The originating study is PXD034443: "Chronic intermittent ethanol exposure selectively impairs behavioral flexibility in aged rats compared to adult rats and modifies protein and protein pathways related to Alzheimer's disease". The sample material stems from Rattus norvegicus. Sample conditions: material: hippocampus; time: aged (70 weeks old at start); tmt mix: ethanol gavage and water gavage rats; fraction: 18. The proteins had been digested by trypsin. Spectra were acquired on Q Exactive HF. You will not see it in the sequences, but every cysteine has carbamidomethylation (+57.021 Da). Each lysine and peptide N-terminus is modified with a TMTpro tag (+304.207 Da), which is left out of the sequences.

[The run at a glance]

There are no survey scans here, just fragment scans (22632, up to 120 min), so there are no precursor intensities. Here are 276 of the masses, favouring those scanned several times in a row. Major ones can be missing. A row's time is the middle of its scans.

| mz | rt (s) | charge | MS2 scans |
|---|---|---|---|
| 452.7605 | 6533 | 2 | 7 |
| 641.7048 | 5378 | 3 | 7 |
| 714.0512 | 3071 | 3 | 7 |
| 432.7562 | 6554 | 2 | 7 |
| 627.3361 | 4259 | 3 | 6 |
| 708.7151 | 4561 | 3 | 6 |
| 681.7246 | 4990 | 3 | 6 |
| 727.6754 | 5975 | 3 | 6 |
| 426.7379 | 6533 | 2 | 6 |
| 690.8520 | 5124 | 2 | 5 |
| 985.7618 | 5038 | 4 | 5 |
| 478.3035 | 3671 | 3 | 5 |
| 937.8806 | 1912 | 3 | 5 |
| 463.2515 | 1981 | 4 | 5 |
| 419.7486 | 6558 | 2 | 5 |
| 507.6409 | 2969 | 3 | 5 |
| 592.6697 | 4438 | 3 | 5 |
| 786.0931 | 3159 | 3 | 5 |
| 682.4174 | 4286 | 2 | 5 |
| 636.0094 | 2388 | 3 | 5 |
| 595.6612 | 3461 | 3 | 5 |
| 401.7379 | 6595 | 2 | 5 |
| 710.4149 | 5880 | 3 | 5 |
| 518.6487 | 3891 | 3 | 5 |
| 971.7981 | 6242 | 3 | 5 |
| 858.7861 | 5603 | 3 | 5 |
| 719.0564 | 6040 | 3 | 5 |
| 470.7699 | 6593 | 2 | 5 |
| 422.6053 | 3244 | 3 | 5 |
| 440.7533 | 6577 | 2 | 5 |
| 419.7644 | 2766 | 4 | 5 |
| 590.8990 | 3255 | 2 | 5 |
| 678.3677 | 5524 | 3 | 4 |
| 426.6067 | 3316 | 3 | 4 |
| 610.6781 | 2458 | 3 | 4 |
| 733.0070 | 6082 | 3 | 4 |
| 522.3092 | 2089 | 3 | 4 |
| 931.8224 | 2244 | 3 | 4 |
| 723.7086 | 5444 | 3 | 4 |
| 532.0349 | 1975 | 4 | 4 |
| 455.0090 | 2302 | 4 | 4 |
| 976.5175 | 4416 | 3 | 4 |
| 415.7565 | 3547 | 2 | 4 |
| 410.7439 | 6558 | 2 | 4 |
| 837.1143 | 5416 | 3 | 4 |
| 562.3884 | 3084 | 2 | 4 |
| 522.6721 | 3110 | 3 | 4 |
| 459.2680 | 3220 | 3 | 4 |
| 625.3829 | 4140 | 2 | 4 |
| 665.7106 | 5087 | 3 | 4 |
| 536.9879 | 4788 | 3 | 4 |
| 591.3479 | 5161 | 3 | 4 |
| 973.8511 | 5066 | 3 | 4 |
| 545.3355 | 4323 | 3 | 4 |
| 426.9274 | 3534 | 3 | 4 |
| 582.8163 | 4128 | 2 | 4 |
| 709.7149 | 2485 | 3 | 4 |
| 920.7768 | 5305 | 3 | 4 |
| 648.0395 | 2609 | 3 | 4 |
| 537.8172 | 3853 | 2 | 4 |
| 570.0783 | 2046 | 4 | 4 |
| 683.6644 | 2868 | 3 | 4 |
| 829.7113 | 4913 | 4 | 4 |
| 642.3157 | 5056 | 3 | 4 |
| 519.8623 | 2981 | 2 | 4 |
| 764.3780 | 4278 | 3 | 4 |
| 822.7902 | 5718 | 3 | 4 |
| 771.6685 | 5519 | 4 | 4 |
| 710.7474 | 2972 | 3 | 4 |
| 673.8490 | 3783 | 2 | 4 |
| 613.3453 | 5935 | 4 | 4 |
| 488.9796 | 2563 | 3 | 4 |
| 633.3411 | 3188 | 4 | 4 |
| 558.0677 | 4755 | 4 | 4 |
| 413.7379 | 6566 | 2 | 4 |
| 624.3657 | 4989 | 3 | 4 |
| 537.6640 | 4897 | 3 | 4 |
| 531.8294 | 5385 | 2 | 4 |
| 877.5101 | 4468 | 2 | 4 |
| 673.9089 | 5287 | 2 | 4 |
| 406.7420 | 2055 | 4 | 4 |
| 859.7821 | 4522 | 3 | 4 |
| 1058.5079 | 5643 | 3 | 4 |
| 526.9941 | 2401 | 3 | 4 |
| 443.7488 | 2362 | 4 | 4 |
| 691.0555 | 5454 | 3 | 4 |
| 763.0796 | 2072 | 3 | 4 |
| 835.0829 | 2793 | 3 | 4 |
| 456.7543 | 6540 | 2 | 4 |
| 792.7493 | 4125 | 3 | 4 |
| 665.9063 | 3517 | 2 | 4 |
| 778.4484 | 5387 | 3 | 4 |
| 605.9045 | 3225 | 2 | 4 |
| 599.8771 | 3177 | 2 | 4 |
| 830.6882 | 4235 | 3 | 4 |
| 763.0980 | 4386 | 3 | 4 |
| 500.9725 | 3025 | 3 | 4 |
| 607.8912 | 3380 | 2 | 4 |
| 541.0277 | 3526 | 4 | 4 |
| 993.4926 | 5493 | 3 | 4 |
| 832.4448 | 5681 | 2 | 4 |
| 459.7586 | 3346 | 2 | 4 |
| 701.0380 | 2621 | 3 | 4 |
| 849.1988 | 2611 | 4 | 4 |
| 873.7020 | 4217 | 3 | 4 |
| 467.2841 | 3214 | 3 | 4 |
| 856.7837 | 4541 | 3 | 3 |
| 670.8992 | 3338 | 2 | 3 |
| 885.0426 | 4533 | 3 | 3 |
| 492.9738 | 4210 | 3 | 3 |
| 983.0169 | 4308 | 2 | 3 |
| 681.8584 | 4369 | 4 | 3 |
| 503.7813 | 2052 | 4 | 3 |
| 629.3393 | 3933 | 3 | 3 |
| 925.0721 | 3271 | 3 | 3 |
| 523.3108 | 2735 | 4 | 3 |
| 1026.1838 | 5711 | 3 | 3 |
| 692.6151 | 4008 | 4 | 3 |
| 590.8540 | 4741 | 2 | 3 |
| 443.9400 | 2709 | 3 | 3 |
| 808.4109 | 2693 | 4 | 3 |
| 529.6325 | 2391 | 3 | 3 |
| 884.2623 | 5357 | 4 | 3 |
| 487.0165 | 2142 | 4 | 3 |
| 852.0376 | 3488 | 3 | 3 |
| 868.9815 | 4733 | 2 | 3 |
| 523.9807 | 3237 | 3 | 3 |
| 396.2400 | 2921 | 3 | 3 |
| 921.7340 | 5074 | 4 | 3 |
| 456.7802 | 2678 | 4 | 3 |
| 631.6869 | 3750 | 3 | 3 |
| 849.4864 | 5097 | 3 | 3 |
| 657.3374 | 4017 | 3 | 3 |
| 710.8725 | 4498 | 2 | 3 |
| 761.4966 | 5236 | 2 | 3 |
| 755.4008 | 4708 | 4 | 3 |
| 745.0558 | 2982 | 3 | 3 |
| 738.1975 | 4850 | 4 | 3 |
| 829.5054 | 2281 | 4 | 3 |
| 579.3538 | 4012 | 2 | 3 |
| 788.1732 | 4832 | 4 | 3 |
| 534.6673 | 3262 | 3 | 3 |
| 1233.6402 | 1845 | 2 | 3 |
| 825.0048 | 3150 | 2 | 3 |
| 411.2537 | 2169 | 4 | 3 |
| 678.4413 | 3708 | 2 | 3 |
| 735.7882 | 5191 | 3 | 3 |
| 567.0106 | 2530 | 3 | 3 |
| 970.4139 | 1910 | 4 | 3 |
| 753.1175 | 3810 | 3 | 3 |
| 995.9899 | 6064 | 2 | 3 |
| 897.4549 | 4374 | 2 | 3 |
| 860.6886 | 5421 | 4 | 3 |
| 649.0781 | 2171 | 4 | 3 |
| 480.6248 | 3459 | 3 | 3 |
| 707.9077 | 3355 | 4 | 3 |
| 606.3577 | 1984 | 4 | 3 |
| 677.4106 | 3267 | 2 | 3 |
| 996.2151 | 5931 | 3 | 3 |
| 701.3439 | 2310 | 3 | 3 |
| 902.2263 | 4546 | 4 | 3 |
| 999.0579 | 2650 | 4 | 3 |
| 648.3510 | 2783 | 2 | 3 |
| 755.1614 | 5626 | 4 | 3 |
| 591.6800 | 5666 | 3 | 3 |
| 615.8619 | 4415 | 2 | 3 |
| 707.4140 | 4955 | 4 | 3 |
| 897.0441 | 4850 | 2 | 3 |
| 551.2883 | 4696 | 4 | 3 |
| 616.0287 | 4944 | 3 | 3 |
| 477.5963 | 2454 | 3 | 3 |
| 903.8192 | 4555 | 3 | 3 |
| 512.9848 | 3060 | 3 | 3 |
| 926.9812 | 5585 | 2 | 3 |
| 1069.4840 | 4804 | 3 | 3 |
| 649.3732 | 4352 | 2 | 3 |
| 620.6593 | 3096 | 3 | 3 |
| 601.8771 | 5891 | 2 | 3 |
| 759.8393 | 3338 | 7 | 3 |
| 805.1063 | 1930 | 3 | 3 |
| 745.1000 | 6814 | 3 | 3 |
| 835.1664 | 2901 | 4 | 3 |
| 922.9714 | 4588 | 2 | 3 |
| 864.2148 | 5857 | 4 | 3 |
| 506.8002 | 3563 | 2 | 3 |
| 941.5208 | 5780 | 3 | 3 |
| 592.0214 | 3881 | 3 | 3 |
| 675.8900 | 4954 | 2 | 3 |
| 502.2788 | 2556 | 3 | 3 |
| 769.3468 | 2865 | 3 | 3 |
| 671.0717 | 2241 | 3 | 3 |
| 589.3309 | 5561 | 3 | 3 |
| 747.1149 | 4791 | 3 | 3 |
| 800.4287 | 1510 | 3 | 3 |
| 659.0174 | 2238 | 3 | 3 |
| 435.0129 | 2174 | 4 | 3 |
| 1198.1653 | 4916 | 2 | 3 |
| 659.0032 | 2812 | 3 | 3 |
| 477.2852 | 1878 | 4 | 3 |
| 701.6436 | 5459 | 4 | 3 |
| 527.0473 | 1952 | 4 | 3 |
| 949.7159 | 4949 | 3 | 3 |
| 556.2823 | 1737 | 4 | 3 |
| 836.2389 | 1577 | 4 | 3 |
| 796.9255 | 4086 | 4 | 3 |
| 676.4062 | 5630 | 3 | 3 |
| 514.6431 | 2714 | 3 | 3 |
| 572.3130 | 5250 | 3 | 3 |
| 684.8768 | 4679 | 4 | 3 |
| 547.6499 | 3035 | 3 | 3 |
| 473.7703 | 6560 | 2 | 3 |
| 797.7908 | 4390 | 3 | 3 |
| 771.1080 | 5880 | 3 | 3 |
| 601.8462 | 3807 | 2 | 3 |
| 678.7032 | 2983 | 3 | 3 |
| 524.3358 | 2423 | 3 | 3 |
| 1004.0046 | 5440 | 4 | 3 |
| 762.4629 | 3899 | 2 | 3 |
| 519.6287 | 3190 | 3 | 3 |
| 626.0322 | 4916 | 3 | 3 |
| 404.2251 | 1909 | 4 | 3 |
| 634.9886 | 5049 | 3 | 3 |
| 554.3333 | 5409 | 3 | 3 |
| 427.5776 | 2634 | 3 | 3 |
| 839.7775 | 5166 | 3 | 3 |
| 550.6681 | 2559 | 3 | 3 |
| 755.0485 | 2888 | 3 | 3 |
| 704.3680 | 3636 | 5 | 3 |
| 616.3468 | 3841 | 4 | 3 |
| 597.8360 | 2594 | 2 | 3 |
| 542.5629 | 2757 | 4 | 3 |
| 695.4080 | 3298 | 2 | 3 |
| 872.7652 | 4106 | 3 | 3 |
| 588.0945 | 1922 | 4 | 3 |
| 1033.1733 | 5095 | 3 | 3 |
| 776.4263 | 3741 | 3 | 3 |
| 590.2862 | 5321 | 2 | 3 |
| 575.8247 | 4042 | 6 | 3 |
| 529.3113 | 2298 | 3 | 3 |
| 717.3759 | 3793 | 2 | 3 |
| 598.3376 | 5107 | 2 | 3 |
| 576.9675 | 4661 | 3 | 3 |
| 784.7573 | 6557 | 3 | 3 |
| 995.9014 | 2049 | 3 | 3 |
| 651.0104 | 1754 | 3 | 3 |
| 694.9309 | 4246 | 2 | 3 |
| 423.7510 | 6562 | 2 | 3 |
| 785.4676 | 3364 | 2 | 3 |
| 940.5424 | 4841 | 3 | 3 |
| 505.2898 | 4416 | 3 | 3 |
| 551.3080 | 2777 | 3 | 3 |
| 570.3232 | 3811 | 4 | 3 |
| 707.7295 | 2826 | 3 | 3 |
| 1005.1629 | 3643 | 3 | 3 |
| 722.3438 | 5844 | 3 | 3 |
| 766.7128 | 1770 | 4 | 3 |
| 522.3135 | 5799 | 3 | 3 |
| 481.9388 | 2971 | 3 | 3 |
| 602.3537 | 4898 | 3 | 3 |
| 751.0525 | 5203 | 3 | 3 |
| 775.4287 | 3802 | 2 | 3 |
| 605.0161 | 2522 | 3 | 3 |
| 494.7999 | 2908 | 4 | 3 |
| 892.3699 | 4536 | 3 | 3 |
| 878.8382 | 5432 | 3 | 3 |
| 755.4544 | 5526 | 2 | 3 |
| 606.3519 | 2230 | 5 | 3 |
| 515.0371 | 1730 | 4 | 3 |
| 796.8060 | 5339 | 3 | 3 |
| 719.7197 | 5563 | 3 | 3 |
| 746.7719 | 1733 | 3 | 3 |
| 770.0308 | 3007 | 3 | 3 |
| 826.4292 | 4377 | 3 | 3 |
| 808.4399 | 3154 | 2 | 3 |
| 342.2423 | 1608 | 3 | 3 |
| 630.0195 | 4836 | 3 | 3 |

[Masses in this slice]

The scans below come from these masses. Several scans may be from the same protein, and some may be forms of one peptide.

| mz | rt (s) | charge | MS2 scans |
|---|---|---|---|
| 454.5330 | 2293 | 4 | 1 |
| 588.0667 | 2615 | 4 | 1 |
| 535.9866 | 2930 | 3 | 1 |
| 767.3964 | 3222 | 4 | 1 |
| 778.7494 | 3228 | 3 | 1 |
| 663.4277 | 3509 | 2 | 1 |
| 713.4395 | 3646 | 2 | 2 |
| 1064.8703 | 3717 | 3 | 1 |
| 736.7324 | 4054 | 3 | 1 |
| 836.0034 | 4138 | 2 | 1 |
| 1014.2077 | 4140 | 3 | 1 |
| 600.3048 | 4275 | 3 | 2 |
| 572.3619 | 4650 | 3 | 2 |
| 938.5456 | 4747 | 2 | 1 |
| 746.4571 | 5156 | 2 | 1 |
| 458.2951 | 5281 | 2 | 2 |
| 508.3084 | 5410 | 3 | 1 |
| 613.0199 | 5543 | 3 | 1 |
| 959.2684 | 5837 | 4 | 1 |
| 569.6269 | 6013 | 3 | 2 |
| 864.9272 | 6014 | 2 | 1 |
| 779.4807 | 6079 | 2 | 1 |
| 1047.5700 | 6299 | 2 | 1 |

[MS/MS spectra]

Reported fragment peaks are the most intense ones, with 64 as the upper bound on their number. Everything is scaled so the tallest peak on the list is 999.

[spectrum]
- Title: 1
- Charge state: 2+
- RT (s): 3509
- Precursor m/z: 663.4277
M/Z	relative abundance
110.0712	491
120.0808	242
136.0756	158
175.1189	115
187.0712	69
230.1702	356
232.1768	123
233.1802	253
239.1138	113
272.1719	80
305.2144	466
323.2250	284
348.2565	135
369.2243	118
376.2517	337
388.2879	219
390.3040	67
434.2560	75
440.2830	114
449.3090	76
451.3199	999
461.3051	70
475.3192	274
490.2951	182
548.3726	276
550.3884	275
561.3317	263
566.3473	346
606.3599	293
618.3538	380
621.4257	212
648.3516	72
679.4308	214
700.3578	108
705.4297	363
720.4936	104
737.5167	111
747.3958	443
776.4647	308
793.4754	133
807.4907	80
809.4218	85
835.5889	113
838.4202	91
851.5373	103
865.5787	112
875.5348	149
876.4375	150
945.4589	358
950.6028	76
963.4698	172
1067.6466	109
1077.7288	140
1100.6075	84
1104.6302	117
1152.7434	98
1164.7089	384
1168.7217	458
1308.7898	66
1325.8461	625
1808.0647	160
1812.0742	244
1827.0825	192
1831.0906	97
Peak labels: 451.3199 y_1 +K; 550.3884 y_2 +V; 621.4257 y_3 +A; 720.4936 y_4 +V; 851.5373 y_5 +M; 950.6028 y_6 +V; 376.2517 b_1 +A; 475.3192 b_2 +V; 606.3599 b_3 +M; 705.4297 b_4 +V; 776.4647 b_5 +A; 875.5348 b_6 +V; 348.2565 a_1; 1325.8461 parent; 305.2144 tag ion
Peptide call: AVMVAVK (confidence 99%)

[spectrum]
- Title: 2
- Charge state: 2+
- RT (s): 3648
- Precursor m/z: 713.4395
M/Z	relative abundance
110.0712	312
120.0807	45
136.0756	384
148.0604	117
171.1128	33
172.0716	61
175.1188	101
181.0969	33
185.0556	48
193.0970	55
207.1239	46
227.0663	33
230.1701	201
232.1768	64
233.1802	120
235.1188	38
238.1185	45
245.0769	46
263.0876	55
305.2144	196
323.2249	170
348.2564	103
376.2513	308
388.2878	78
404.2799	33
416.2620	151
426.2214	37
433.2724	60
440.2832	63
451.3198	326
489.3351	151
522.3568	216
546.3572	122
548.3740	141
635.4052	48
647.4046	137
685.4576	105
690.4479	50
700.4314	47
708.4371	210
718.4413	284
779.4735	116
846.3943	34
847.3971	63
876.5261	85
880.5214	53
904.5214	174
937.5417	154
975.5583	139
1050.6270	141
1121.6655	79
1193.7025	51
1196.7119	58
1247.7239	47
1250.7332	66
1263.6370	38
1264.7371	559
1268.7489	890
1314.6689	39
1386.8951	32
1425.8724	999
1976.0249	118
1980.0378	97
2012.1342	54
Peak labels: 451.3198 y_1 +K; 522.3568 y_2 +A; 708.4371 y_3 +W; 779.4735 y_4 +A; 880.5214 y_5 +T; 937.5417 y_6 +G; 1050.6270 y_7 +L; 376.2513 b_1 +A; 489.3351 b_2 +L; 546.3572 b_3 +G; 647.4046 b_4 +T; 718.4413 b_5 +A; 904.5214 b_6 +W; 975.5583 b_7 +A; 700.4314 b_5-H2O; 348.2564 a_1; 690.4479 a_5; 876.5261 a_6; 1425.8724 parent; 305.2144 tag ion
Peptide call: ALGTAWAK (confidence 99%)

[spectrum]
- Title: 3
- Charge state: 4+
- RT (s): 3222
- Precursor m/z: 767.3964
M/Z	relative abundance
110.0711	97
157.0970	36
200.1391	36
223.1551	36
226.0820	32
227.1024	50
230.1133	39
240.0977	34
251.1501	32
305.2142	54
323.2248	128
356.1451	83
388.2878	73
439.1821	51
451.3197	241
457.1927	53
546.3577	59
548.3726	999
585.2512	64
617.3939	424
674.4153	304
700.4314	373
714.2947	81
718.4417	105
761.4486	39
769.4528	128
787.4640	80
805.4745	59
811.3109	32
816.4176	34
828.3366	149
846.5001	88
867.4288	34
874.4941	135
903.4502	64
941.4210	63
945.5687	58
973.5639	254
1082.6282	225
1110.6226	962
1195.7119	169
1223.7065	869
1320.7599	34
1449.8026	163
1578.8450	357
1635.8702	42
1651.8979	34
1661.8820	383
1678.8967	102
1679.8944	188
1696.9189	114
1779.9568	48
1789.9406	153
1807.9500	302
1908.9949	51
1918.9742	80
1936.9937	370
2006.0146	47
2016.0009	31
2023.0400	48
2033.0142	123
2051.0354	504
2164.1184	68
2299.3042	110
Peak labels: -
Peptide call: no peptide assigned

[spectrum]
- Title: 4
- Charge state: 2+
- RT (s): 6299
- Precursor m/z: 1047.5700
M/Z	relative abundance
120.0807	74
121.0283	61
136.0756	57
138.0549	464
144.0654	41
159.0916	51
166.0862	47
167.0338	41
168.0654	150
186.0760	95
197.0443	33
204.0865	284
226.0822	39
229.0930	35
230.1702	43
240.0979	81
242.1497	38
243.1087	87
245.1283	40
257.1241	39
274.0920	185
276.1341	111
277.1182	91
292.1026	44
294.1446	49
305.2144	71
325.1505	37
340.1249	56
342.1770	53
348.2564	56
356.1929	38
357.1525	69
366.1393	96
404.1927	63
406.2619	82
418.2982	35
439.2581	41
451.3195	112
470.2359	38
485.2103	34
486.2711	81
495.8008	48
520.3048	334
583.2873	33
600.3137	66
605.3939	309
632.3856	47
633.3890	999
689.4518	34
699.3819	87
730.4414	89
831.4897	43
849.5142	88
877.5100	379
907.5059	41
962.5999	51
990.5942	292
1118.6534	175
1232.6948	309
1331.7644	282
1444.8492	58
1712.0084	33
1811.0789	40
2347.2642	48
Peak labels: 166.0862 y_1 +F; 294.1446 y_2 +Q; 406.2619 b_1 +T; 520.3048 b_2 +N; 633.3890 b_3 +I; 730.4414 b_4 +P; 877.5100 b_5 +F; 990.5942 b_6 +L; 1118.6534 b_7 +Q; 1232.6948 b_8 +N; 1331.7644 b_9 +V; 1444.8492 b_10 +L; 276.1341 y_2-H2O; 277.1182 y_2-NH3; 404.1927 y_3-H2O; 605.3939 a_3; 849.5142 a_5; 962.5999 a_6; 229.0930 NN internal; 242.1497 LQ internal; 243.1087 QN internal; 245.1283 PF internal; 257.1241 QQ internal; 342.1770 QNV internal; 356.1929 LQN internal; 357.1525 NNQ internal; 470.2359 LNNQ internal; 485.2103 NNQQ internal; 486.2711 PFLQ internal; 600.3137 PFLQN internal; 699.3819 PFLQNV internal; 120.0807 imm F; 305.2144 tag ion
Peptide call: TNIPFLQNVLNNQQF (confidence 99%)

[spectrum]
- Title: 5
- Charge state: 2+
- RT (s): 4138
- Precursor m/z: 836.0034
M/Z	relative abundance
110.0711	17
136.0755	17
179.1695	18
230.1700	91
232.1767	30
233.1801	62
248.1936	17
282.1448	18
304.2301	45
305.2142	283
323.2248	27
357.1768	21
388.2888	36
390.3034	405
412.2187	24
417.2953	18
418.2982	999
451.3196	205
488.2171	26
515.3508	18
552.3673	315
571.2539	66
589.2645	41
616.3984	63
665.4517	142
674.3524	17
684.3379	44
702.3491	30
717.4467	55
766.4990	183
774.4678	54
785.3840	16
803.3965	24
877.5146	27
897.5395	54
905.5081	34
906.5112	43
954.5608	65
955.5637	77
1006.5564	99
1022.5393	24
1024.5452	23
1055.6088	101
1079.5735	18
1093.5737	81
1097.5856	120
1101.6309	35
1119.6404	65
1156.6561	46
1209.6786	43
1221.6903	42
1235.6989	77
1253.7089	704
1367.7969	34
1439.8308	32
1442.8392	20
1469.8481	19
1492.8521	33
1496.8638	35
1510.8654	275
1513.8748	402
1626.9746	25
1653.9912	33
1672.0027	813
Peak labels: 451.3196 y_1 +K; 552.3673 y_2 +T; 665.4517 y_3 +I; 766.4990 y_4 +T; 897.5395 y_5 +M; 954.5608 y_6 +G; 1055.6088 y_7 +T; 1156.6561 y_8 +T; 1253.7089 y_9 +P; 418.2982 b_1 +L; 515.3508 b_2 +P; 616.3984 b_3 +T; 717.4467 b_4 +T; 774.4678 b_5 +G; 905.5081 b_6 +M; 1006.5564 b_7 +T; 1119.6404 b_8 +I; 1235.6989 y_9-H2O; 1101.6309 b_8-H2O; 390.3034 a_1; 877.5146 a_6; 357.1768 PTTG internal; 488.2171 PTTGM internal; 589.2645 PTTGMT internal; 305.2142 tag ion; 955.5637 y_6 isotope
Peptide call: LPTTGMTITK (confidence 99%)

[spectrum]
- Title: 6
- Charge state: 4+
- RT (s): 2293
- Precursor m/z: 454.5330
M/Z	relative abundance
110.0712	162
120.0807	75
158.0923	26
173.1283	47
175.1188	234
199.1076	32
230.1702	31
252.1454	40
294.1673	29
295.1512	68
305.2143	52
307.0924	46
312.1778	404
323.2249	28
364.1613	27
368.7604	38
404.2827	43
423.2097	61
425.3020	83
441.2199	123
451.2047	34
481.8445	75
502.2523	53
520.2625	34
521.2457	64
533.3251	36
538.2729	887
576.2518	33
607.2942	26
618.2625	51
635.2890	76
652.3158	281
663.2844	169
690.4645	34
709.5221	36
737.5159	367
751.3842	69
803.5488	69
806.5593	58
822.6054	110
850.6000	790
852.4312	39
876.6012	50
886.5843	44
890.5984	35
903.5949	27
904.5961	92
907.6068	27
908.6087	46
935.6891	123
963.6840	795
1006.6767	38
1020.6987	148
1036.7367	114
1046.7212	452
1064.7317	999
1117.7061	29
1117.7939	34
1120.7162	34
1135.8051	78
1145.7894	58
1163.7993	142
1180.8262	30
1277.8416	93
Peak labels: 175.1188 y_1 +R; 312.1778 y_2 +H; 441.2199 y_3 +E; 538.2729 y_4 +P; 652.3158 y_5 +N; 751.3842 y_6 +V; 852.4312 y_7 +T; 737.5159 b_1 +K; 850.6000 b_2 +L; 963.6840 b_3 +L; 1064.7317 b_4 +T; 1163.7993 b_5 +V; 1277.8416 b_6 +N; 158.0923 y_1-NH3; 294.1673 y_2-H2O; 295.1512 y_2-NH3; 423.2097 y_3-H2O; 520.2625 y_4-H2O; 521.2457 y_4-NH3; 635.2890 y_5-NH3; 1046.7212 b_4-H2O; 1145.7894 b_5-H2O; 709.5221 a_1; 822.6054 a_2; 935.6891 a_3; 1036.7367 a_4; 1135.8051 a_5; 364.1613 PEH internal; 110.0712 imm H; 305.2143 tag ion
Peptide call: KLLTVNPEHR (confidence 99%)

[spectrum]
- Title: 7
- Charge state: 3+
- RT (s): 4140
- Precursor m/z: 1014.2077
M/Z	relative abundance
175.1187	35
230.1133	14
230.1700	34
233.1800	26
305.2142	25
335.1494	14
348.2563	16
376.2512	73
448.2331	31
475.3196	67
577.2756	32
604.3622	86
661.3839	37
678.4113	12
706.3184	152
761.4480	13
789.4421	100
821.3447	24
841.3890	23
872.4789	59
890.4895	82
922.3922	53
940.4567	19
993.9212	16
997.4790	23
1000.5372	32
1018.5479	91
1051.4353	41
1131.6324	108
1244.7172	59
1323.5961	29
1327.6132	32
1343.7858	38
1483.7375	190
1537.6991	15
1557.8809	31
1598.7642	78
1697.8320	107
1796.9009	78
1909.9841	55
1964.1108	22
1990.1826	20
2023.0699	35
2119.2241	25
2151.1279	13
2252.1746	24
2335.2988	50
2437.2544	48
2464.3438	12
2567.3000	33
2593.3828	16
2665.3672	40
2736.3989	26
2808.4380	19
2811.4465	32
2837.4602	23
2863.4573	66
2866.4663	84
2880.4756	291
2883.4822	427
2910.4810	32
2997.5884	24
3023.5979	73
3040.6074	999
Peak labels: 175.1187 y_1 +R; 335.1494 y_2 +C; 448.2331 y_3 +L; 577.2756 y_4 +E; 706.3184 y_5 +E; 821.3447 y_6 +D; 922.3922 y_7 +T; 1051.4353 y_8 +E; 1483.7375 y_9 +K; 1598.7642 y_10 +D; 1697.8320 y_11 +V; 1796.9009 y_12 +V; 1909.9841 y_13 +L; 2023.0699 y_14 +L; 2151.1279 y_15 +Q; 2252.1746 y_16 +T; 2437.2544 y_18 +GQ; 2665.3672 y_20 +VE; 376.2512 b_1 +A; 475.3196 b_2 +V; 604.3622 b_3 +E; 661.3839 b_4 +G; 789.4421 b_5 +Q; 890.4895 b_6 +T; 1018.5479 b_7 +Q; 1131.6324 b_8 +L; 1244.7172 b_9 +L; 1343.7858 b_10 +V; 1557.8809 b_12 +VD; 1990.1826 b_13 +K; 2119.2241 b_14 +E; 2335.2988 b_16 +TD; 2464.3438 b_17 +E; 2593.3828 b_18 +E; 872.4789 b_6-H2O; 1000.5372 b_7-H2O; 348.2563 a_1; 761.4480 a_5; 3040.6074 parent; 230.1133 QT internal; 305.2142 tag ion
Peptide call: AVEGQTQLLVVDKETDEELCR (confidence 99%)

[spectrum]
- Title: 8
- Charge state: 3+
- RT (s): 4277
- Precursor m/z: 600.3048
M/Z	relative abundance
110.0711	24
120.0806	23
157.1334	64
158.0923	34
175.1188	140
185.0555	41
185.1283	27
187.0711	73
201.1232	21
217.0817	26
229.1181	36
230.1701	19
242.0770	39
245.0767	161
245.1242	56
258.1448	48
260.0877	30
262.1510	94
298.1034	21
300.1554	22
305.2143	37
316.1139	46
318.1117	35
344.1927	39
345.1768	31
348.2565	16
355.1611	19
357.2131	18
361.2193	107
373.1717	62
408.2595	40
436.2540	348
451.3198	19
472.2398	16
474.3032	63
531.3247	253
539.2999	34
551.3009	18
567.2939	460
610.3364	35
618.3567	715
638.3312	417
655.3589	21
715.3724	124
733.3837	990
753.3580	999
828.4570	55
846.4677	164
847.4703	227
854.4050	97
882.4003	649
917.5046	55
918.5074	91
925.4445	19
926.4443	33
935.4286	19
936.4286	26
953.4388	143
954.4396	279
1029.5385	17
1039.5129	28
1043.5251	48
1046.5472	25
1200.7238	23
Peak labels: 175.1188 y_1 +R; 262.1510 y_2 +S; 361.2193 y_3 +V; 474.3032 y_4 +L; 531.3247 y_5 +G; 618.3567 y_6 +S; 733.3837 y_7 +D; 846.4677 y_8 +L; 917.5046 y_9 +A; 1046.5472 y_10 +E; 436.2540 b_1 +M; 567.2939 b_2 +M; 638.3312 b_3 +A; 753.3580 b_4 +D; 882.4003 b_5 +E; 953.4388 b_6 +A; 158.0923 y_1-NH3; 245.1242 y_2-NH3; 344.1927 y_3-NH3; 715.3724 y_7-H2O; 828.4570 y_8-H2O; 935.4286 b_6-H2O; 408.2595 a_1; 539.2999 a_2; 610.3364 a_3; 854.4050 a_5; 925.4445 a_6; 157.1334 AL-CO internal; 185.1283 AL internal; 187.0711 AD internal; 201.1232 LD-CO internal; 217.0817 DE-CO internal; 229.1181 LD internal; 242.0770 DSG-H2O internal; 245.0767 DE internal; 258.1448 SGL internal; 260.0877 DSG internal; 298.1034 ADE-H2O internal; 300.1554 ALD internal; 316.1139 ADE internal; 318.1117 MAD internal; 357.2131 SGLV internal; 373.1717 LDSG internal; 305.2143 tag ion
Peptide call: MMADEALDSGLVSR (confidence 99%)

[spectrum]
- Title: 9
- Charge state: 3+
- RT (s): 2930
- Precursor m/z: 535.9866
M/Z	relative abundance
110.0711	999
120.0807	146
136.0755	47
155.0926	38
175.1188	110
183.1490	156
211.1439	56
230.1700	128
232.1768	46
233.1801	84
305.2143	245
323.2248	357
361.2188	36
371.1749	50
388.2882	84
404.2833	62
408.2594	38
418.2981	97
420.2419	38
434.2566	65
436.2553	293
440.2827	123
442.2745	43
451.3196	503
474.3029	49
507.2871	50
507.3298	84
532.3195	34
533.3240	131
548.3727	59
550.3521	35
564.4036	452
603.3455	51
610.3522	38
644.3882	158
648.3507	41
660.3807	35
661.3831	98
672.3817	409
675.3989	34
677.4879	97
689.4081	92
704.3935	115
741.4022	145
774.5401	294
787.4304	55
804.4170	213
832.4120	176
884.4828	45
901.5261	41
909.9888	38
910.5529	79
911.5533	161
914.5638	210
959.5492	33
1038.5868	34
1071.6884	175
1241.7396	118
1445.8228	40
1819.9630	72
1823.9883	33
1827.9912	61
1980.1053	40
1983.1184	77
Peak labels: 451.3196 y_1 +K; 564.4036 y_2 +L; 677.4879 y_3 +I; 774.5401 y_4 +P; 436.2553 b_1 +M; 672.3817 b_3 +VH; 832.4120 b_4 +C; 408.2594 a_1; 507.3298 a_2; 644.3882 a_3; 804.4170 a_4; 183.1490 PI-CO internal; 211.1439 PI internal; 371.1749 CPI internal; 110.0711 imm H; 305.2143 tag ion
Peptide call: MVHCPILK (confidence 99%)

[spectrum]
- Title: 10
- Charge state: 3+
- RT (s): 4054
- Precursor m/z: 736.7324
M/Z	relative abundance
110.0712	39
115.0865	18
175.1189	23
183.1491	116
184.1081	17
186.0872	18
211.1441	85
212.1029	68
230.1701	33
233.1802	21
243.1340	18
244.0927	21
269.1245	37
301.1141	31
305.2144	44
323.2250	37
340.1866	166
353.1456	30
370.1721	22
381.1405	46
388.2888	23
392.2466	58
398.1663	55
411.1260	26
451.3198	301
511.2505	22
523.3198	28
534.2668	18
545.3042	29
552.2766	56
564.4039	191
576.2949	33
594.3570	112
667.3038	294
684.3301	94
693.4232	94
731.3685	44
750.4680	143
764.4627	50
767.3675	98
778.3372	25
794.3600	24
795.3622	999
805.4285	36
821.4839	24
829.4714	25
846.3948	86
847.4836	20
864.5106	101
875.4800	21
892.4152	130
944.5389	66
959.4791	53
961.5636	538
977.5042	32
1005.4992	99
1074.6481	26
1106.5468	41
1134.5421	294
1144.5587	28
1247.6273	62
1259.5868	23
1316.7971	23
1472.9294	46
Peak labels: 451.3198 y_1 +K; 564.4039 y_2 +I; 750.4680 y_4 +GE; 864.5106 y_5 +N; 961.5636 y_6 +P; 1074.6481 y_7 +I; 392.2466 b_1 +S; 552.2766 b_2 +C; 667.3038 b_3 +D; 795.3622 b_4 +Q; 892.4152 b_5 +P; 1005.4992 b_6 +L; 1134.5421 b_7 +E; 1247.6273 b_8 +I; 847.4836 y_5-NH3; 944.5389 y_6-NH3; 534.2668 b_2-H2O; 778.3372 b_4-NH3; 767.3675 a_4; 977.5042 a_6; 1106.5468 a_7; 183.1491 PL-CO internal; 184.1081 PN-CO internal; 211.1441 PL internal; 212.1029 PN internal; 243.1340 LE internal; 244.0927 DQ internal; 269.1245 PNG internal; 301.1141 NGE internal; 340.1866 PLE internal; 398.1663 PNGE internal; 511.2505 PNGEI internal; 305.2144 tag ion
Peptide call: SCDQPLEIPNGEIK (confidence 99%)

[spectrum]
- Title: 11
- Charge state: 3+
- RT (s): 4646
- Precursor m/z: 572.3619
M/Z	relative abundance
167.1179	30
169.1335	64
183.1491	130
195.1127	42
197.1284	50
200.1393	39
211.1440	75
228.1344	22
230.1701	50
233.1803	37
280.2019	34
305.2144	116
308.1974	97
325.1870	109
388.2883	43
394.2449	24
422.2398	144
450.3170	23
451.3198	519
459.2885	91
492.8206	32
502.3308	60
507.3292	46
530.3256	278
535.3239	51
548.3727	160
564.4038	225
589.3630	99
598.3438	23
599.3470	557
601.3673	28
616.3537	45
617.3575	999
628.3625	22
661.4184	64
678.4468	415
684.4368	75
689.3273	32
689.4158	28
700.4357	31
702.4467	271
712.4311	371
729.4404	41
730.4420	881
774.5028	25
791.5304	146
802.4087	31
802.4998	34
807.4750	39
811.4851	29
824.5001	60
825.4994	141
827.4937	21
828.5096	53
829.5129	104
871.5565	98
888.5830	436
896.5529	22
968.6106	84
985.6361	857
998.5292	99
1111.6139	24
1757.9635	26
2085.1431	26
Peak labels: 451.3198 y_1 +K; 564.4038 y_2 +L; 678.4468 y_3 +N; 791.5304 y_4 +L; 888.5830 y_5 +P; 985.6361 y_6 +P; 459.2885 b_2 +PG; 530.3256 b_3 +A; 617.3575 b_4 +S; 730.4420 b_5 +L; 827.4937 b_6 +P; 661.4184 y_3-NH3; 774.5028 y_4-NH3; 871.5565 y_5-NH3; 968.6106 y_6-NH3; 599.3470 b_4-H2O; 712.4311 b_5-H2O; 502.3308 a_3; 589.3630 a_4; 702.4467 a_5; 167.1179 PP-CO internal; 183.1491 LP-CO internal; 195.1127 PP internal; 200.1393 LN-CO internal; 211.1440 LP internal; 228.1344 LN internal; 308.1974 LPP internal; 325.1870 PLN internal; 422.2398 PPLN internal; 535.3239 PPLNL internal; 305.2144 tag ion
Peptide call: PGASLPPLNLK (confidence 99%)

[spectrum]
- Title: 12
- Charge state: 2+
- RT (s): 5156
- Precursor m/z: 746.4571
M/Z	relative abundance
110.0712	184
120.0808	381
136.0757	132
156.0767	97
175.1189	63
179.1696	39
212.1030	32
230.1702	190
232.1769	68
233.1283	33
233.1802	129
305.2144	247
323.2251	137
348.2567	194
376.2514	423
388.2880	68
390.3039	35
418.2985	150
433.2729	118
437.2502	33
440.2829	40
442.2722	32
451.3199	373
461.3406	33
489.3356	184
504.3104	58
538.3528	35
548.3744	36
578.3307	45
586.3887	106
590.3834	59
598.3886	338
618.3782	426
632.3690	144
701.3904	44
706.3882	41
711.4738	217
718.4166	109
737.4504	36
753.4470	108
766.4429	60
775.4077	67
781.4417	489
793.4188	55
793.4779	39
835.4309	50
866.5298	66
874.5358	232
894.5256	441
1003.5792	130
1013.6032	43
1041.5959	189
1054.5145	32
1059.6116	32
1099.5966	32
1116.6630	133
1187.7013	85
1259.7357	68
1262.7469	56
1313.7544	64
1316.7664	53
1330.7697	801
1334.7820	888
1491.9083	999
Peak labels: 451.3199 y_1 +K; 598.3886 y_2 +F; 711.4738 y_3 +I; 874.5358 y_4 +Y; 1003.5792 y_5 +E; 1116.6630 y_6 +L; 376.2514 b_1 +A; 489.3356 b_2 +L; 618.3782 b_3 +E; 781.4417 b_4 +Y; 894.5256 b_5 +I; 1041.5959 b_6 +F; 348.2567 a_1; 461.3406 a_2; 590.3834 a_3; 753.4470 a_4; 866.5298 a_5; 1013.6032 a_6; 737.4504 parent-H2O++; 1491.9083 parent; 120.0808 imm F; 136.0757 imm Y; 305.2144 tag ion
Peptide call: ALEYIFK (confidence 95%) or ALEYLFK (confidence 5%)
Leucine and isoleucine cannot be told apart here.

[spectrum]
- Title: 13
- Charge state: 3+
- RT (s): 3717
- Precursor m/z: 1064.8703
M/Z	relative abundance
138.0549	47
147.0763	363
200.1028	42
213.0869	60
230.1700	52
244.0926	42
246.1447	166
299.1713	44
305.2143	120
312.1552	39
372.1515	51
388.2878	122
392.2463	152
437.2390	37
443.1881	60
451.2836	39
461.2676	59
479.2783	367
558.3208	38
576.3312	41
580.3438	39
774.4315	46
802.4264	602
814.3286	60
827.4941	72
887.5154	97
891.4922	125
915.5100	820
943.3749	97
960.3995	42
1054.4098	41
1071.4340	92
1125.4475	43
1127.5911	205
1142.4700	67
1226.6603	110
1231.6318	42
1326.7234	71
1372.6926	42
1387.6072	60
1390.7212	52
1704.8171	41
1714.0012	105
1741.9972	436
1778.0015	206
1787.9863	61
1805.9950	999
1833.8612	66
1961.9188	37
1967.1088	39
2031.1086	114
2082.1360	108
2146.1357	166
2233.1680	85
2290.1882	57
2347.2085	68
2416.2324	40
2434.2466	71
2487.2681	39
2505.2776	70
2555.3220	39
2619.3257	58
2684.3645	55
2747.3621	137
Peak labels: 147.0763 y_1 +Q; 246.1447 y_2 +V; 1387.6072 y_14; 392.2463 b_1 +S; 479.2783 b_2 +S; 576.3312 b_3 +P; 802.4264 b_5 +PE; 915.5100 b_6 +L; 1127.5911 b_8 +PD; 1226.6603 b_9 +V; 1805.9950 b_11 +M[Oxidation]K; 2031.1086 b_13 +PQ; 2146.1357 b_14 +D; 2233.1680 b_15 +S; 2290.1882 b_16 +G; 2347.2085 b_17 +G; 2434.2466 b_18 +S; 2505.2776 b_19 +A; 2619.3257 b_20 +N; 299.1713 y_3-H2O; 461.2676 b_2-H2O; 558.3208 b_3-H2O; 1741.9972 b_11-CH4SO; 1787.9863 b_11-H2O; 1967.1088 b_13-CH4SO; 2082.1360 b_14-CH4SO; 2416.2324 b_18-H2O; 2487.2681 b_19-H2O; 2555.3220 b_20-CH4SO; 2684.3645 b_21-CH4SO; 451.2836 a_2; 774.4315 a_5; 887.5154 a_6; 1778.0015 a_11; 200.1028 QA internal; 213.0869 PD internal; 244.0926 QD internal; 312.1552 PDV internal; 372.1515 NEQ internal; 437.2390 PPEL internal; 443.1881 ANEQ internal; 580.3438 M[Oxidation]K internal; 891.4922 PDVM[Oxidation]K internal; 305.2143 tag ion
Peptide call: SSPPELPDVM[Oxidation]KPQDSGGSANEQAVQ (confidence 99%)

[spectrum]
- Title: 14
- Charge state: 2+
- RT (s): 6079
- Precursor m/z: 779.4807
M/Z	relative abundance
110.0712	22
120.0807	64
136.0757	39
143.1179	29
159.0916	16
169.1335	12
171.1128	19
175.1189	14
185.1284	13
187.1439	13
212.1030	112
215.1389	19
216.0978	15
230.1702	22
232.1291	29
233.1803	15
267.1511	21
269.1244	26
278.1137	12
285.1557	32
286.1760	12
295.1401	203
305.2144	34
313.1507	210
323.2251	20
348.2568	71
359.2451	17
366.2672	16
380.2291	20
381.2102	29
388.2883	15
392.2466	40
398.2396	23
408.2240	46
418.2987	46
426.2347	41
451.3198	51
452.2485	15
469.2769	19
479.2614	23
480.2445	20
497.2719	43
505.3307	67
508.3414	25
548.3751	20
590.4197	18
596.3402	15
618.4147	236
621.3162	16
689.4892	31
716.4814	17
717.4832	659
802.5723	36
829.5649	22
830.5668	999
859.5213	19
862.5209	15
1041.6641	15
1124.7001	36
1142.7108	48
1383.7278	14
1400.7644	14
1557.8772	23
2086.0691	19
Peak labels: 232.1291 y_2 +VN; 392.2466 b_1 +S; 505.3307 b_2 +L; 618.4147 b_3 +L; 717.4832 b_4 +V; 830.5668 b_5 +I; 1041.6641 b_7 +PN; 1142.7108 b_8 +T; 285.1557 y_3-H2O; 398.2396 y_4-H2O; 1124.7001 b_8-H2O; 590.4197 a_3; 689.4892 a_4; 802.5723 a_5; 143.1179 AV-CO internal; 171.1128 AV internal; 185.1284 LA internal; 187.1439 TL-CO internal; 212.1030 PN internal; 215.1389 TL internal; 216.0978 NT internal; 286.1760 TLA internal; 295.1401 PNT-H2O internal; 313.1507 PNT internal; 426.2347 IPNT internal; 497.2719 PNTLA internal; 596.3402 PNTLAV internal; 305.2144 tag ion
Peptide call: SLLVIPNTLAVN (confidence 99%)

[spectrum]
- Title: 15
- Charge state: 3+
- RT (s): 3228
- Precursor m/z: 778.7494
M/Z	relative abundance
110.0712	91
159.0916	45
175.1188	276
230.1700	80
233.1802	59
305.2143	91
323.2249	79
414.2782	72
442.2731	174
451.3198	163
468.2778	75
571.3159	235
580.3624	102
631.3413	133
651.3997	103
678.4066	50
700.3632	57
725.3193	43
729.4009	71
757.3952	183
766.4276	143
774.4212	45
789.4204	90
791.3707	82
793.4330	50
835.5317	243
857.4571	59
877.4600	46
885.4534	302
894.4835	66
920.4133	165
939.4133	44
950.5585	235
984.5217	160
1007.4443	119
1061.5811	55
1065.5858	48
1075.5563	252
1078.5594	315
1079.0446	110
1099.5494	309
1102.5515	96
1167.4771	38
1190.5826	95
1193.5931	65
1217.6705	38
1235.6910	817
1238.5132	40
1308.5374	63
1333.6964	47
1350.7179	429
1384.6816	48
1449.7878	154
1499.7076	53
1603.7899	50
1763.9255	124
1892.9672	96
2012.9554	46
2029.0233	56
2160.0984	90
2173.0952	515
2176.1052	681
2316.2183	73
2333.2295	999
Peak labels: 175.1188 y_1 +R; 835.5317 y_4 +IKD; 950.5585 y_5 +D; 1065.5858 y_6 +D; 1235.6910 y_8 +GL; 1350.7179 y_9 +N[Deamidated]; 1449.7878 y_10 +V; 789.4204 y_11++ +Q; 1763.9255 y_12 +W; 1892.9672 y_13 +E; 442.2731 b_1 +H; 571.3159 b_2 +E; 757.3952 b_3 +W; 885.4534 b_4 +Q; 984.5217 b_5 +V; 1099.5494 b_6 +N[Deamidated]; 1384.6816 b_9 +GLD; 1499.7076 b_10 +D; 1217.6705 y_8-H2O; 1333.6964 y_9-NH3; 414.2782 a_1; 729.4009 a_3; 857.4571 a_4; 110.0712 imm H; 159.0916 imm W; 305.2143 tag ion
Peptide call: HEWQVN[Deamidated]GLDDIKDR (confidence 99%)

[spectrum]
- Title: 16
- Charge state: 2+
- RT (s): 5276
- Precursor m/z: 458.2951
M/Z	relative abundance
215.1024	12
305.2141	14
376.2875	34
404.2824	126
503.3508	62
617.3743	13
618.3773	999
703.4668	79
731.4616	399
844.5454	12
Peak labels: -
Peptide call: unknown

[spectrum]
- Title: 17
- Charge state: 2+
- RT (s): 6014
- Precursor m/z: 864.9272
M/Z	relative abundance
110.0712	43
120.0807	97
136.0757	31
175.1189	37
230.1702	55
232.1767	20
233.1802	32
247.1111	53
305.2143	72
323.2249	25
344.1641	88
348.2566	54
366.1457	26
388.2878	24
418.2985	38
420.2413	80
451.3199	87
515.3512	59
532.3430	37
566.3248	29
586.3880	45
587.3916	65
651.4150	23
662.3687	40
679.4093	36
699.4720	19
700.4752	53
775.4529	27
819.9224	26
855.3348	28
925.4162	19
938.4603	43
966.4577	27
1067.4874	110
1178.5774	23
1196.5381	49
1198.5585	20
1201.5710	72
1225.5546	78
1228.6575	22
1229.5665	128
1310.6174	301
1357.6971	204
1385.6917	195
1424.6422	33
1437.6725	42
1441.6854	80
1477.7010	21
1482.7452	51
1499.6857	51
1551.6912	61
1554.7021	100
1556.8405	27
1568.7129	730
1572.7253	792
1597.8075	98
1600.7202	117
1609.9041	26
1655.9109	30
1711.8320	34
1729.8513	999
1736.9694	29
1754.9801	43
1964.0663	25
Peak labels: 247.1111 y_2 +PM; 344.1641 y_3 +P; 855.3348 y_7; 1067.4874 y_9 +IV; 1196.5381 y_10 +E; 420.2413 b_1 +D; 662.3687 b_3 +LE; 775.4529 b_4 +I; 1385.6917 b_9; 1482.7452 b_10 +P; 1357.6971 a_9; 305.2143 tag ion
Peptide call: DLEIVLCSEPPM, carrying a sodium ion in place of a proton (+21.982 Da) at an undetermined site (confidence 40%)

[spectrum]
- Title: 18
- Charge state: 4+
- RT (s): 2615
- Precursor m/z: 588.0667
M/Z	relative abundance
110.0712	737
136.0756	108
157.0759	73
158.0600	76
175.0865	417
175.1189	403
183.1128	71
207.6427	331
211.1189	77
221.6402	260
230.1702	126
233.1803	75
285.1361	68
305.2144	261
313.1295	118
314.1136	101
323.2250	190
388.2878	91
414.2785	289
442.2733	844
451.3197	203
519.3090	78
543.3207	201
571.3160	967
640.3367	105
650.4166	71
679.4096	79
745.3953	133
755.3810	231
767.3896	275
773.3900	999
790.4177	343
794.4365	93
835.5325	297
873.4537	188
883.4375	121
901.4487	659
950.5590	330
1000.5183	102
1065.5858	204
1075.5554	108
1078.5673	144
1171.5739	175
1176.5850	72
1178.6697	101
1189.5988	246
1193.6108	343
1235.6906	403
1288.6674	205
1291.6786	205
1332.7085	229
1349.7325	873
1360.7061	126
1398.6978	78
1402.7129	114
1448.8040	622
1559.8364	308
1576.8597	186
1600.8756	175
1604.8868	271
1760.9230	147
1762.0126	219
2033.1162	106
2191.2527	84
Relative to scan 15, the neutral mass is about 15.01 Da heavier. The peaks in common include that scan's b_1, b_2, y_1, y_4, y_5, y_6 and y_8.
Peak labels: 175.1189 y_1 +R; 835.5325 y_4 +IKD; 950.5590 y_5 +D; 1065.5858 y_6 +D; 1178.6697 y_7 +L; 1235.6906 y_8 +G; 1349.7325 y_9 +N; 1448.8040 y_10 +V; 1576.8597 y_11 +Q; 442.2733 b_1 +H; 221.6402 b_1++; 571.3160 b_2 +E; 773.3900 b_3 +W[Oxidation]; 901.4487 b_4 +Q; 1000.5183 b_5 +V; 1171.5739 b_7 +NG; 1332.7085 y_9-NH3; 1559.8364 y_11-NH3; 1760.9230 y_12-H2O; 755.3810 b_3-H2O; 883.4375 b_4-H2O; 414.2785 a_1; 543.3207 a_2; 745.3953 a_3; 873.4537 a_4; 110.0712 imm H; 305.2144 tag ion
Peptide call: HEW[Oxidation]QVNGLDDIKDR (confidence 90%)

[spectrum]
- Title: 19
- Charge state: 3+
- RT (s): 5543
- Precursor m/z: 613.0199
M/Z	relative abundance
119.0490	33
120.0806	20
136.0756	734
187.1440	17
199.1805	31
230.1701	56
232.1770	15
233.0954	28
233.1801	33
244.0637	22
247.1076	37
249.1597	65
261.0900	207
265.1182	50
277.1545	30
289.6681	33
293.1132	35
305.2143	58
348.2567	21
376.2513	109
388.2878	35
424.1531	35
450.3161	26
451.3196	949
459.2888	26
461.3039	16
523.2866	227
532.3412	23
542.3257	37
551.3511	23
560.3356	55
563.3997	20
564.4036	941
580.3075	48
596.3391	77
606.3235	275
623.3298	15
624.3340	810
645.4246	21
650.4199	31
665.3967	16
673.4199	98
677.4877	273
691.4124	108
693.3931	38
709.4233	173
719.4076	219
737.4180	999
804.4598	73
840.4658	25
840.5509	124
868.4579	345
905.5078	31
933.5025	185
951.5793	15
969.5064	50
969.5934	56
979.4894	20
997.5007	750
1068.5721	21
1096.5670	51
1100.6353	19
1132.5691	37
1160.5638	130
Peak labels: 451.3196 y_1 +K; 564.4036 y_2 +I; 677.4877 y_3 +L; 840.5509 y_4 +Y; 969.5934 y_5 +E; 1100.6353 y_6 +M; 376.2513 b_1 +A; 523.2866 b_2 +M[Oxidation]; 624.3340 b_3 +T; 737.4180 b_4 +L; 868.4579 b_5 +M; 997.5007 b_6 +E; 1160.5638 b_7 +Y; 951.5793 y_5-H2O; 459.2888 b_2-CH4SO; 560.3356 b_3-CH4SO; 606.3235 b_3-H2O; 673.4199 b_4-CH4SO; 719.4076 b_4-H2O; 804.4598 b_5-CH4SO; 933.5025 b_6-CH4SO; 979.4894 b_6-H2O; 1096.5670 b_7-CH4SO; 348.2567 a_1; 596.3391 a_3; 709.4233 a_4; 840.4658 a_5; 969.5064 a_6; 1132.5691 a_7; 233.0954 ME-CO internal; 249.1597 YL-CO internal; 261.0900 ME internal; 265.1182 EY-CO internal; 277.1545 YL internal; 293.1132 EY internal; 424.1531 MEY internal; 136.0756 imm Y; 305.2143 tag ion
Peptide call: AM[Oxidation]TLMEYLIK (confidence 99%)

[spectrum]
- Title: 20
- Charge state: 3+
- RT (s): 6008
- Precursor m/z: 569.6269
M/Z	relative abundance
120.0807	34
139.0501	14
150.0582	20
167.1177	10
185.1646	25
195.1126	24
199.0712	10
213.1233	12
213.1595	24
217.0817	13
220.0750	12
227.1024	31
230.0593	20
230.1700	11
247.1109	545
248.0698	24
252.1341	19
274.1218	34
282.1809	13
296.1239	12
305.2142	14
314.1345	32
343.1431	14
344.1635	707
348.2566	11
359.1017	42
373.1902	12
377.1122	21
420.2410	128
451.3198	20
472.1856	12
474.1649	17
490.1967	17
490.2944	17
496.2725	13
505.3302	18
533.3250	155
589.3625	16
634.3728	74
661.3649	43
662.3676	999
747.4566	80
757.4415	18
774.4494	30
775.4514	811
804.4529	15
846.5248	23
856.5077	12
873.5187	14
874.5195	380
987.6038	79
Peak labels: 150.0582 y_1 +M; 247.1109 y_2 +P; 344.1635 y_3 +P; 420.2410 b_1 +D; 533.3250 b_2 +L; 662.3676 b_3 +E; 775.4514 b_4 +I; 874.5195 b_5 +V; 987.6038 b_6 +L; 757.4415 b_4-H2O; 856.5077 b_5-H2O; 505.3302 a_2; 634.3728 a_3; 747.4566 a_4; 846.5248 a_5; 167.1177 PP-CO internal; 185.1646 IV-CO internal; 195.1126 PP internal; 199.0712 SE-H2O internal; 213.1595 IV internal; 217.0817 SE internal; 220.0750 CS-CO internal; 227.1024 EP internal; 230.0593 CS-H2O internal; 248.0698 CS internal; 274.1218 LC internal; 296.1239 SEP-H2O internal; 314.1345 SEP internal; 359.1017 CSE-H2O internal; 373.1902 VLC internal; 377.1122 CSE internal; 474.1649 CSEP internal; 490.1967 LCSE internal; 305.2142 tag ion
Peptide call: DLEIVLCSEPPM (confidence 99%)

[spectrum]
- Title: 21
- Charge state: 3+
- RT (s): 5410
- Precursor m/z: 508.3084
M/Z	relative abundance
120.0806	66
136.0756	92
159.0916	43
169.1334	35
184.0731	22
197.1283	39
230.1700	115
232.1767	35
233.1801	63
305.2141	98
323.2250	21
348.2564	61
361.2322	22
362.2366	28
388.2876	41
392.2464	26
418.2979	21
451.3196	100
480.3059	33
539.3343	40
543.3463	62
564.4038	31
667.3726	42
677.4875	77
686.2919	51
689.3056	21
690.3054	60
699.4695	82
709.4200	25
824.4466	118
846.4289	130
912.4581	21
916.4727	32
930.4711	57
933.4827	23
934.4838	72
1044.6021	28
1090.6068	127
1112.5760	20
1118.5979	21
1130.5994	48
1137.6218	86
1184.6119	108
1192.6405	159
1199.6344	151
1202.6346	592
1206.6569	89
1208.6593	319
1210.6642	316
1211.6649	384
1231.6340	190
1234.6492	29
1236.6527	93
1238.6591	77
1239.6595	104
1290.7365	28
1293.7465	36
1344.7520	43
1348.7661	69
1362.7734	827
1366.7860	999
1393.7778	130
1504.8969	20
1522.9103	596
Peak labels: 451.3196 y_1 +K; 564.4038 y_2 +L; 677.4875 y_3 +L; 362.2366 b_1 +G; 709.4200 b_4 +FLS; 846.4289 b_5 +D[Cation:Na]; 1522.9103 parent; 120.0806 imm F; 305.2141 tag ion
Peptide call: GFLSDLLK with a sodium ion in place of a proton (+21.982 Da); the site is not settled (confidence 40%)

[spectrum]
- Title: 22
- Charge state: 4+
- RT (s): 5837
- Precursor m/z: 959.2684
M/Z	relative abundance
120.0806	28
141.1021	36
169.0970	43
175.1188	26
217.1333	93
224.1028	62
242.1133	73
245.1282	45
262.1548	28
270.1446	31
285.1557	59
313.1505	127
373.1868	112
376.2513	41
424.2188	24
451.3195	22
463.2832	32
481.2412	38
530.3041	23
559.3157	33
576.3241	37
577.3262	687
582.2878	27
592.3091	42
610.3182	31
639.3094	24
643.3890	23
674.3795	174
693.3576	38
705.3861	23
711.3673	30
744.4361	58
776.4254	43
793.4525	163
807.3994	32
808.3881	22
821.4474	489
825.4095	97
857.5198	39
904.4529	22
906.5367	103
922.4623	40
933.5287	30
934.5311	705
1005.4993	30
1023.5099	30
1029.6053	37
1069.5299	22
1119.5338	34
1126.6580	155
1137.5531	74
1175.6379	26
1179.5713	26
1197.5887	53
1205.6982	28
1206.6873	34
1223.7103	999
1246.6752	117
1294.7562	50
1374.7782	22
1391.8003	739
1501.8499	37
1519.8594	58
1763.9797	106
Peak labels: 175.1188 y_1 +R; 530.3041 y_4 +NQL; 643.3890 y_5 +L; 744.4361 y_6 +T; 857.5198 y_7 +L; 1029.6053 y_9 +AT; 1126.6580 y_10 +P; 1223.7103 y_11 +P; 1294.7562 y_12 +A; 1391.8003 y_13 +P; 1519.8594 y_14 +Q; 1763.9797 y_16 +PF; 376.2513 b_1 +A; 463.2832 b_2 +S; 577.3262 b_3 +N; 674.3795 b_4 +P; 821.4474 b_5 +F; 934.5311 b_6 +L; 1175.6379 b_9 +PSG; 1246.6752 b_10 +A; 1205.6982 y_11-H2O; 1206.6873 y_11-NH3; 1374.7782 y_13-NH3; 1501.8499 y_14-H2O; 559.3157 b_3-H2O; 793.4525 a_5; 906.5367 a_6; 141.1021 AP-CO internal; 169.0970 AP internal; 217.1333 PF-CO internal; 224.1028 PSG-H2O internal; 242.1133 PSG internal; 245.1282 PF internal; 270.1446 PAT internal; 313.1505 TNP internal; 373.1868 PFQ internal; 424.2188 PATGP internal; 481.2412 PSGAPA internal; 120.0806 imm F
Peptide call: ASNPFLPSGAPATGPSVTNPFQPAPPATLTLNQLR (confidence 99%)

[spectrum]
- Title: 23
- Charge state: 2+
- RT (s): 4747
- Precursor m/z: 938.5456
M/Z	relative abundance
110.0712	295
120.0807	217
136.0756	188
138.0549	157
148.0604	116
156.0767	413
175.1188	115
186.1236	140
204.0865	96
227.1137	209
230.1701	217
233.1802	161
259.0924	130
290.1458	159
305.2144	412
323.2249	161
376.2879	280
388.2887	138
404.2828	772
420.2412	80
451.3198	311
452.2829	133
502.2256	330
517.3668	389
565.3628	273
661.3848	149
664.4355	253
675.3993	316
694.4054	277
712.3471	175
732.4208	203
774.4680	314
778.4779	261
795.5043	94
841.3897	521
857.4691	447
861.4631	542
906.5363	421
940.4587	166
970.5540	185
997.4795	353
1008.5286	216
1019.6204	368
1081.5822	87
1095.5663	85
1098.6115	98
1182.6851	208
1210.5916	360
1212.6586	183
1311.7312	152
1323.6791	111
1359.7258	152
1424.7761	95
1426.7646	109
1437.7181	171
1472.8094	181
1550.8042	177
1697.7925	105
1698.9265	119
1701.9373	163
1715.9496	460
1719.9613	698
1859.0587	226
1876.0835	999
Peak labels: 451.3198 y_1 +K; 565.3628 y_2 +N; 694.4054 y_3 +E; 857.4691 y_4 +Y; 970.5540 y_5 +L; 1098.6115 y_6 +Q; 1212.6586 y_7 +N; 1359.7258 y_8 +F; 1472.8094 y_9 +L; 404.2828 b_1 +V; 517.3668 b_2 +L; 664.4355 b_3 +F; 778.4779 b_4 +N; 906.5363 b_5 +Q; 1019.6204 b_6 +L; 1182.6851 b_7 +Y; 1311.7312 b_8 +E; 1081.5822 y_6-NH3; 376.2879 a_1; 1876.0835 parent; 120.0807 imm F; 136.0756 imm Y; 305.2144 tag ion
Peptide call: VLFNQLYENK (confidence 99%)

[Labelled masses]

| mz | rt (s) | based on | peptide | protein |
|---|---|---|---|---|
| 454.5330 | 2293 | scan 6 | KLLTVNPEHR | Stk32c |
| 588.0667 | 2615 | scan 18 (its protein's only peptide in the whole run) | HEW[Oxidation]QVNGLDDIKDR | Cfl2 (rests on one peptide) |
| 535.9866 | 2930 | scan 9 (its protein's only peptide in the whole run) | MVHCPILK | Rarres2 (rests on one peptide) |
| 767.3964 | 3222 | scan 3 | unknown | - |
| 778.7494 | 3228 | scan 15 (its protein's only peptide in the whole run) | HEWQVN[Deamidated]GLDDIKDR | Cfl2 (rests on one peptide) |
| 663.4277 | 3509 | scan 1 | AVMVAVK | Iars1 |
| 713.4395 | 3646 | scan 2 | ALGTAWAK | Tenm2 |
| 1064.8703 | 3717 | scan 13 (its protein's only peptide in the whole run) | SSPPELPDVM[Oxidation]KPQDSGGSANEQAVQ | Elob (rests on one peptide) |
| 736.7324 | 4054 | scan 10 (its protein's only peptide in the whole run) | SCDQPLEIPNGEIK | Cfh (rests on one peptide) |
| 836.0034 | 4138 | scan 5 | LPTTGMTITK | Arhgef7 |
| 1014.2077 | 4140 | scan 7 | AVEGQTQLLVVDKETDEELCR | Nherf2 |
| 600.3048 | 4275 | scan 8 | MMADEALDSGLVSR | Ech1 |
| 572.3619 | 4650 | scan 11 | PGASLPPLNLK | Pc |
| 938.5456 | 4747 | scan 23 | VLFNQLYENK | Dock1 |
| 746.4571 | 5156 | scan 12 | ALEYIFK | Dock1 |
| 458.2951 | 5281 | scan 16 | unknown | - |
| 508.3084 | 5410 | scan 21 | GFLSDLLK, carrying a sodium ion in place of a proton (+21.982 Da) at an undetermined site (only a guess) | Calb2, if the peptide is right |
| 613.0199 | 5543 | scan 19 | AM[Oxidation]TLMEYLIK | Epn1 |
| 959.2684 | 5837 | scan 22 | ASNPFLPSGAPATGPSVTNPFQPAPPATLTLNQLR | Epn1 |
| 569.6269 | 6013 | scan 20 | DLEIVLCSEPPM | Calb2 |
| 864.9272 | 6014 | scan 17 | DLEIVLCSEPPM + a sodium ion in place of a proton (+21.982 Da) (site open) (only a guess) | Calb2, if the peptide is right |
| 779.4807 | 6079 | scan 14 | SLLVIPNTLAVN | Tcp1 |
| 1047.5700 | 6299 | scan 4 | TNIPFLQNVLNNQQF | Pc |

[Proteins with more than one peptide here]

- Scans 4 and 11: 2 peptides of Pyruvate carboxylase, mitochondrial (Pc, P52873). These scans cover residues 457-471 and 978-988 of its 1178 residues.
- Scans 12 and 23: 2 peptides of Dedicator of cyto-kinesis 1 (Dock1, A0ABK0LYE1). These scans cover residues 762-768 and 775-784 of its 1885 residues.
- Scans 19 and 22: 2 peptides of Epsin-1 (Epn1, O88339). These scans cover residues 77-86 and 499-533 of its 575 residues.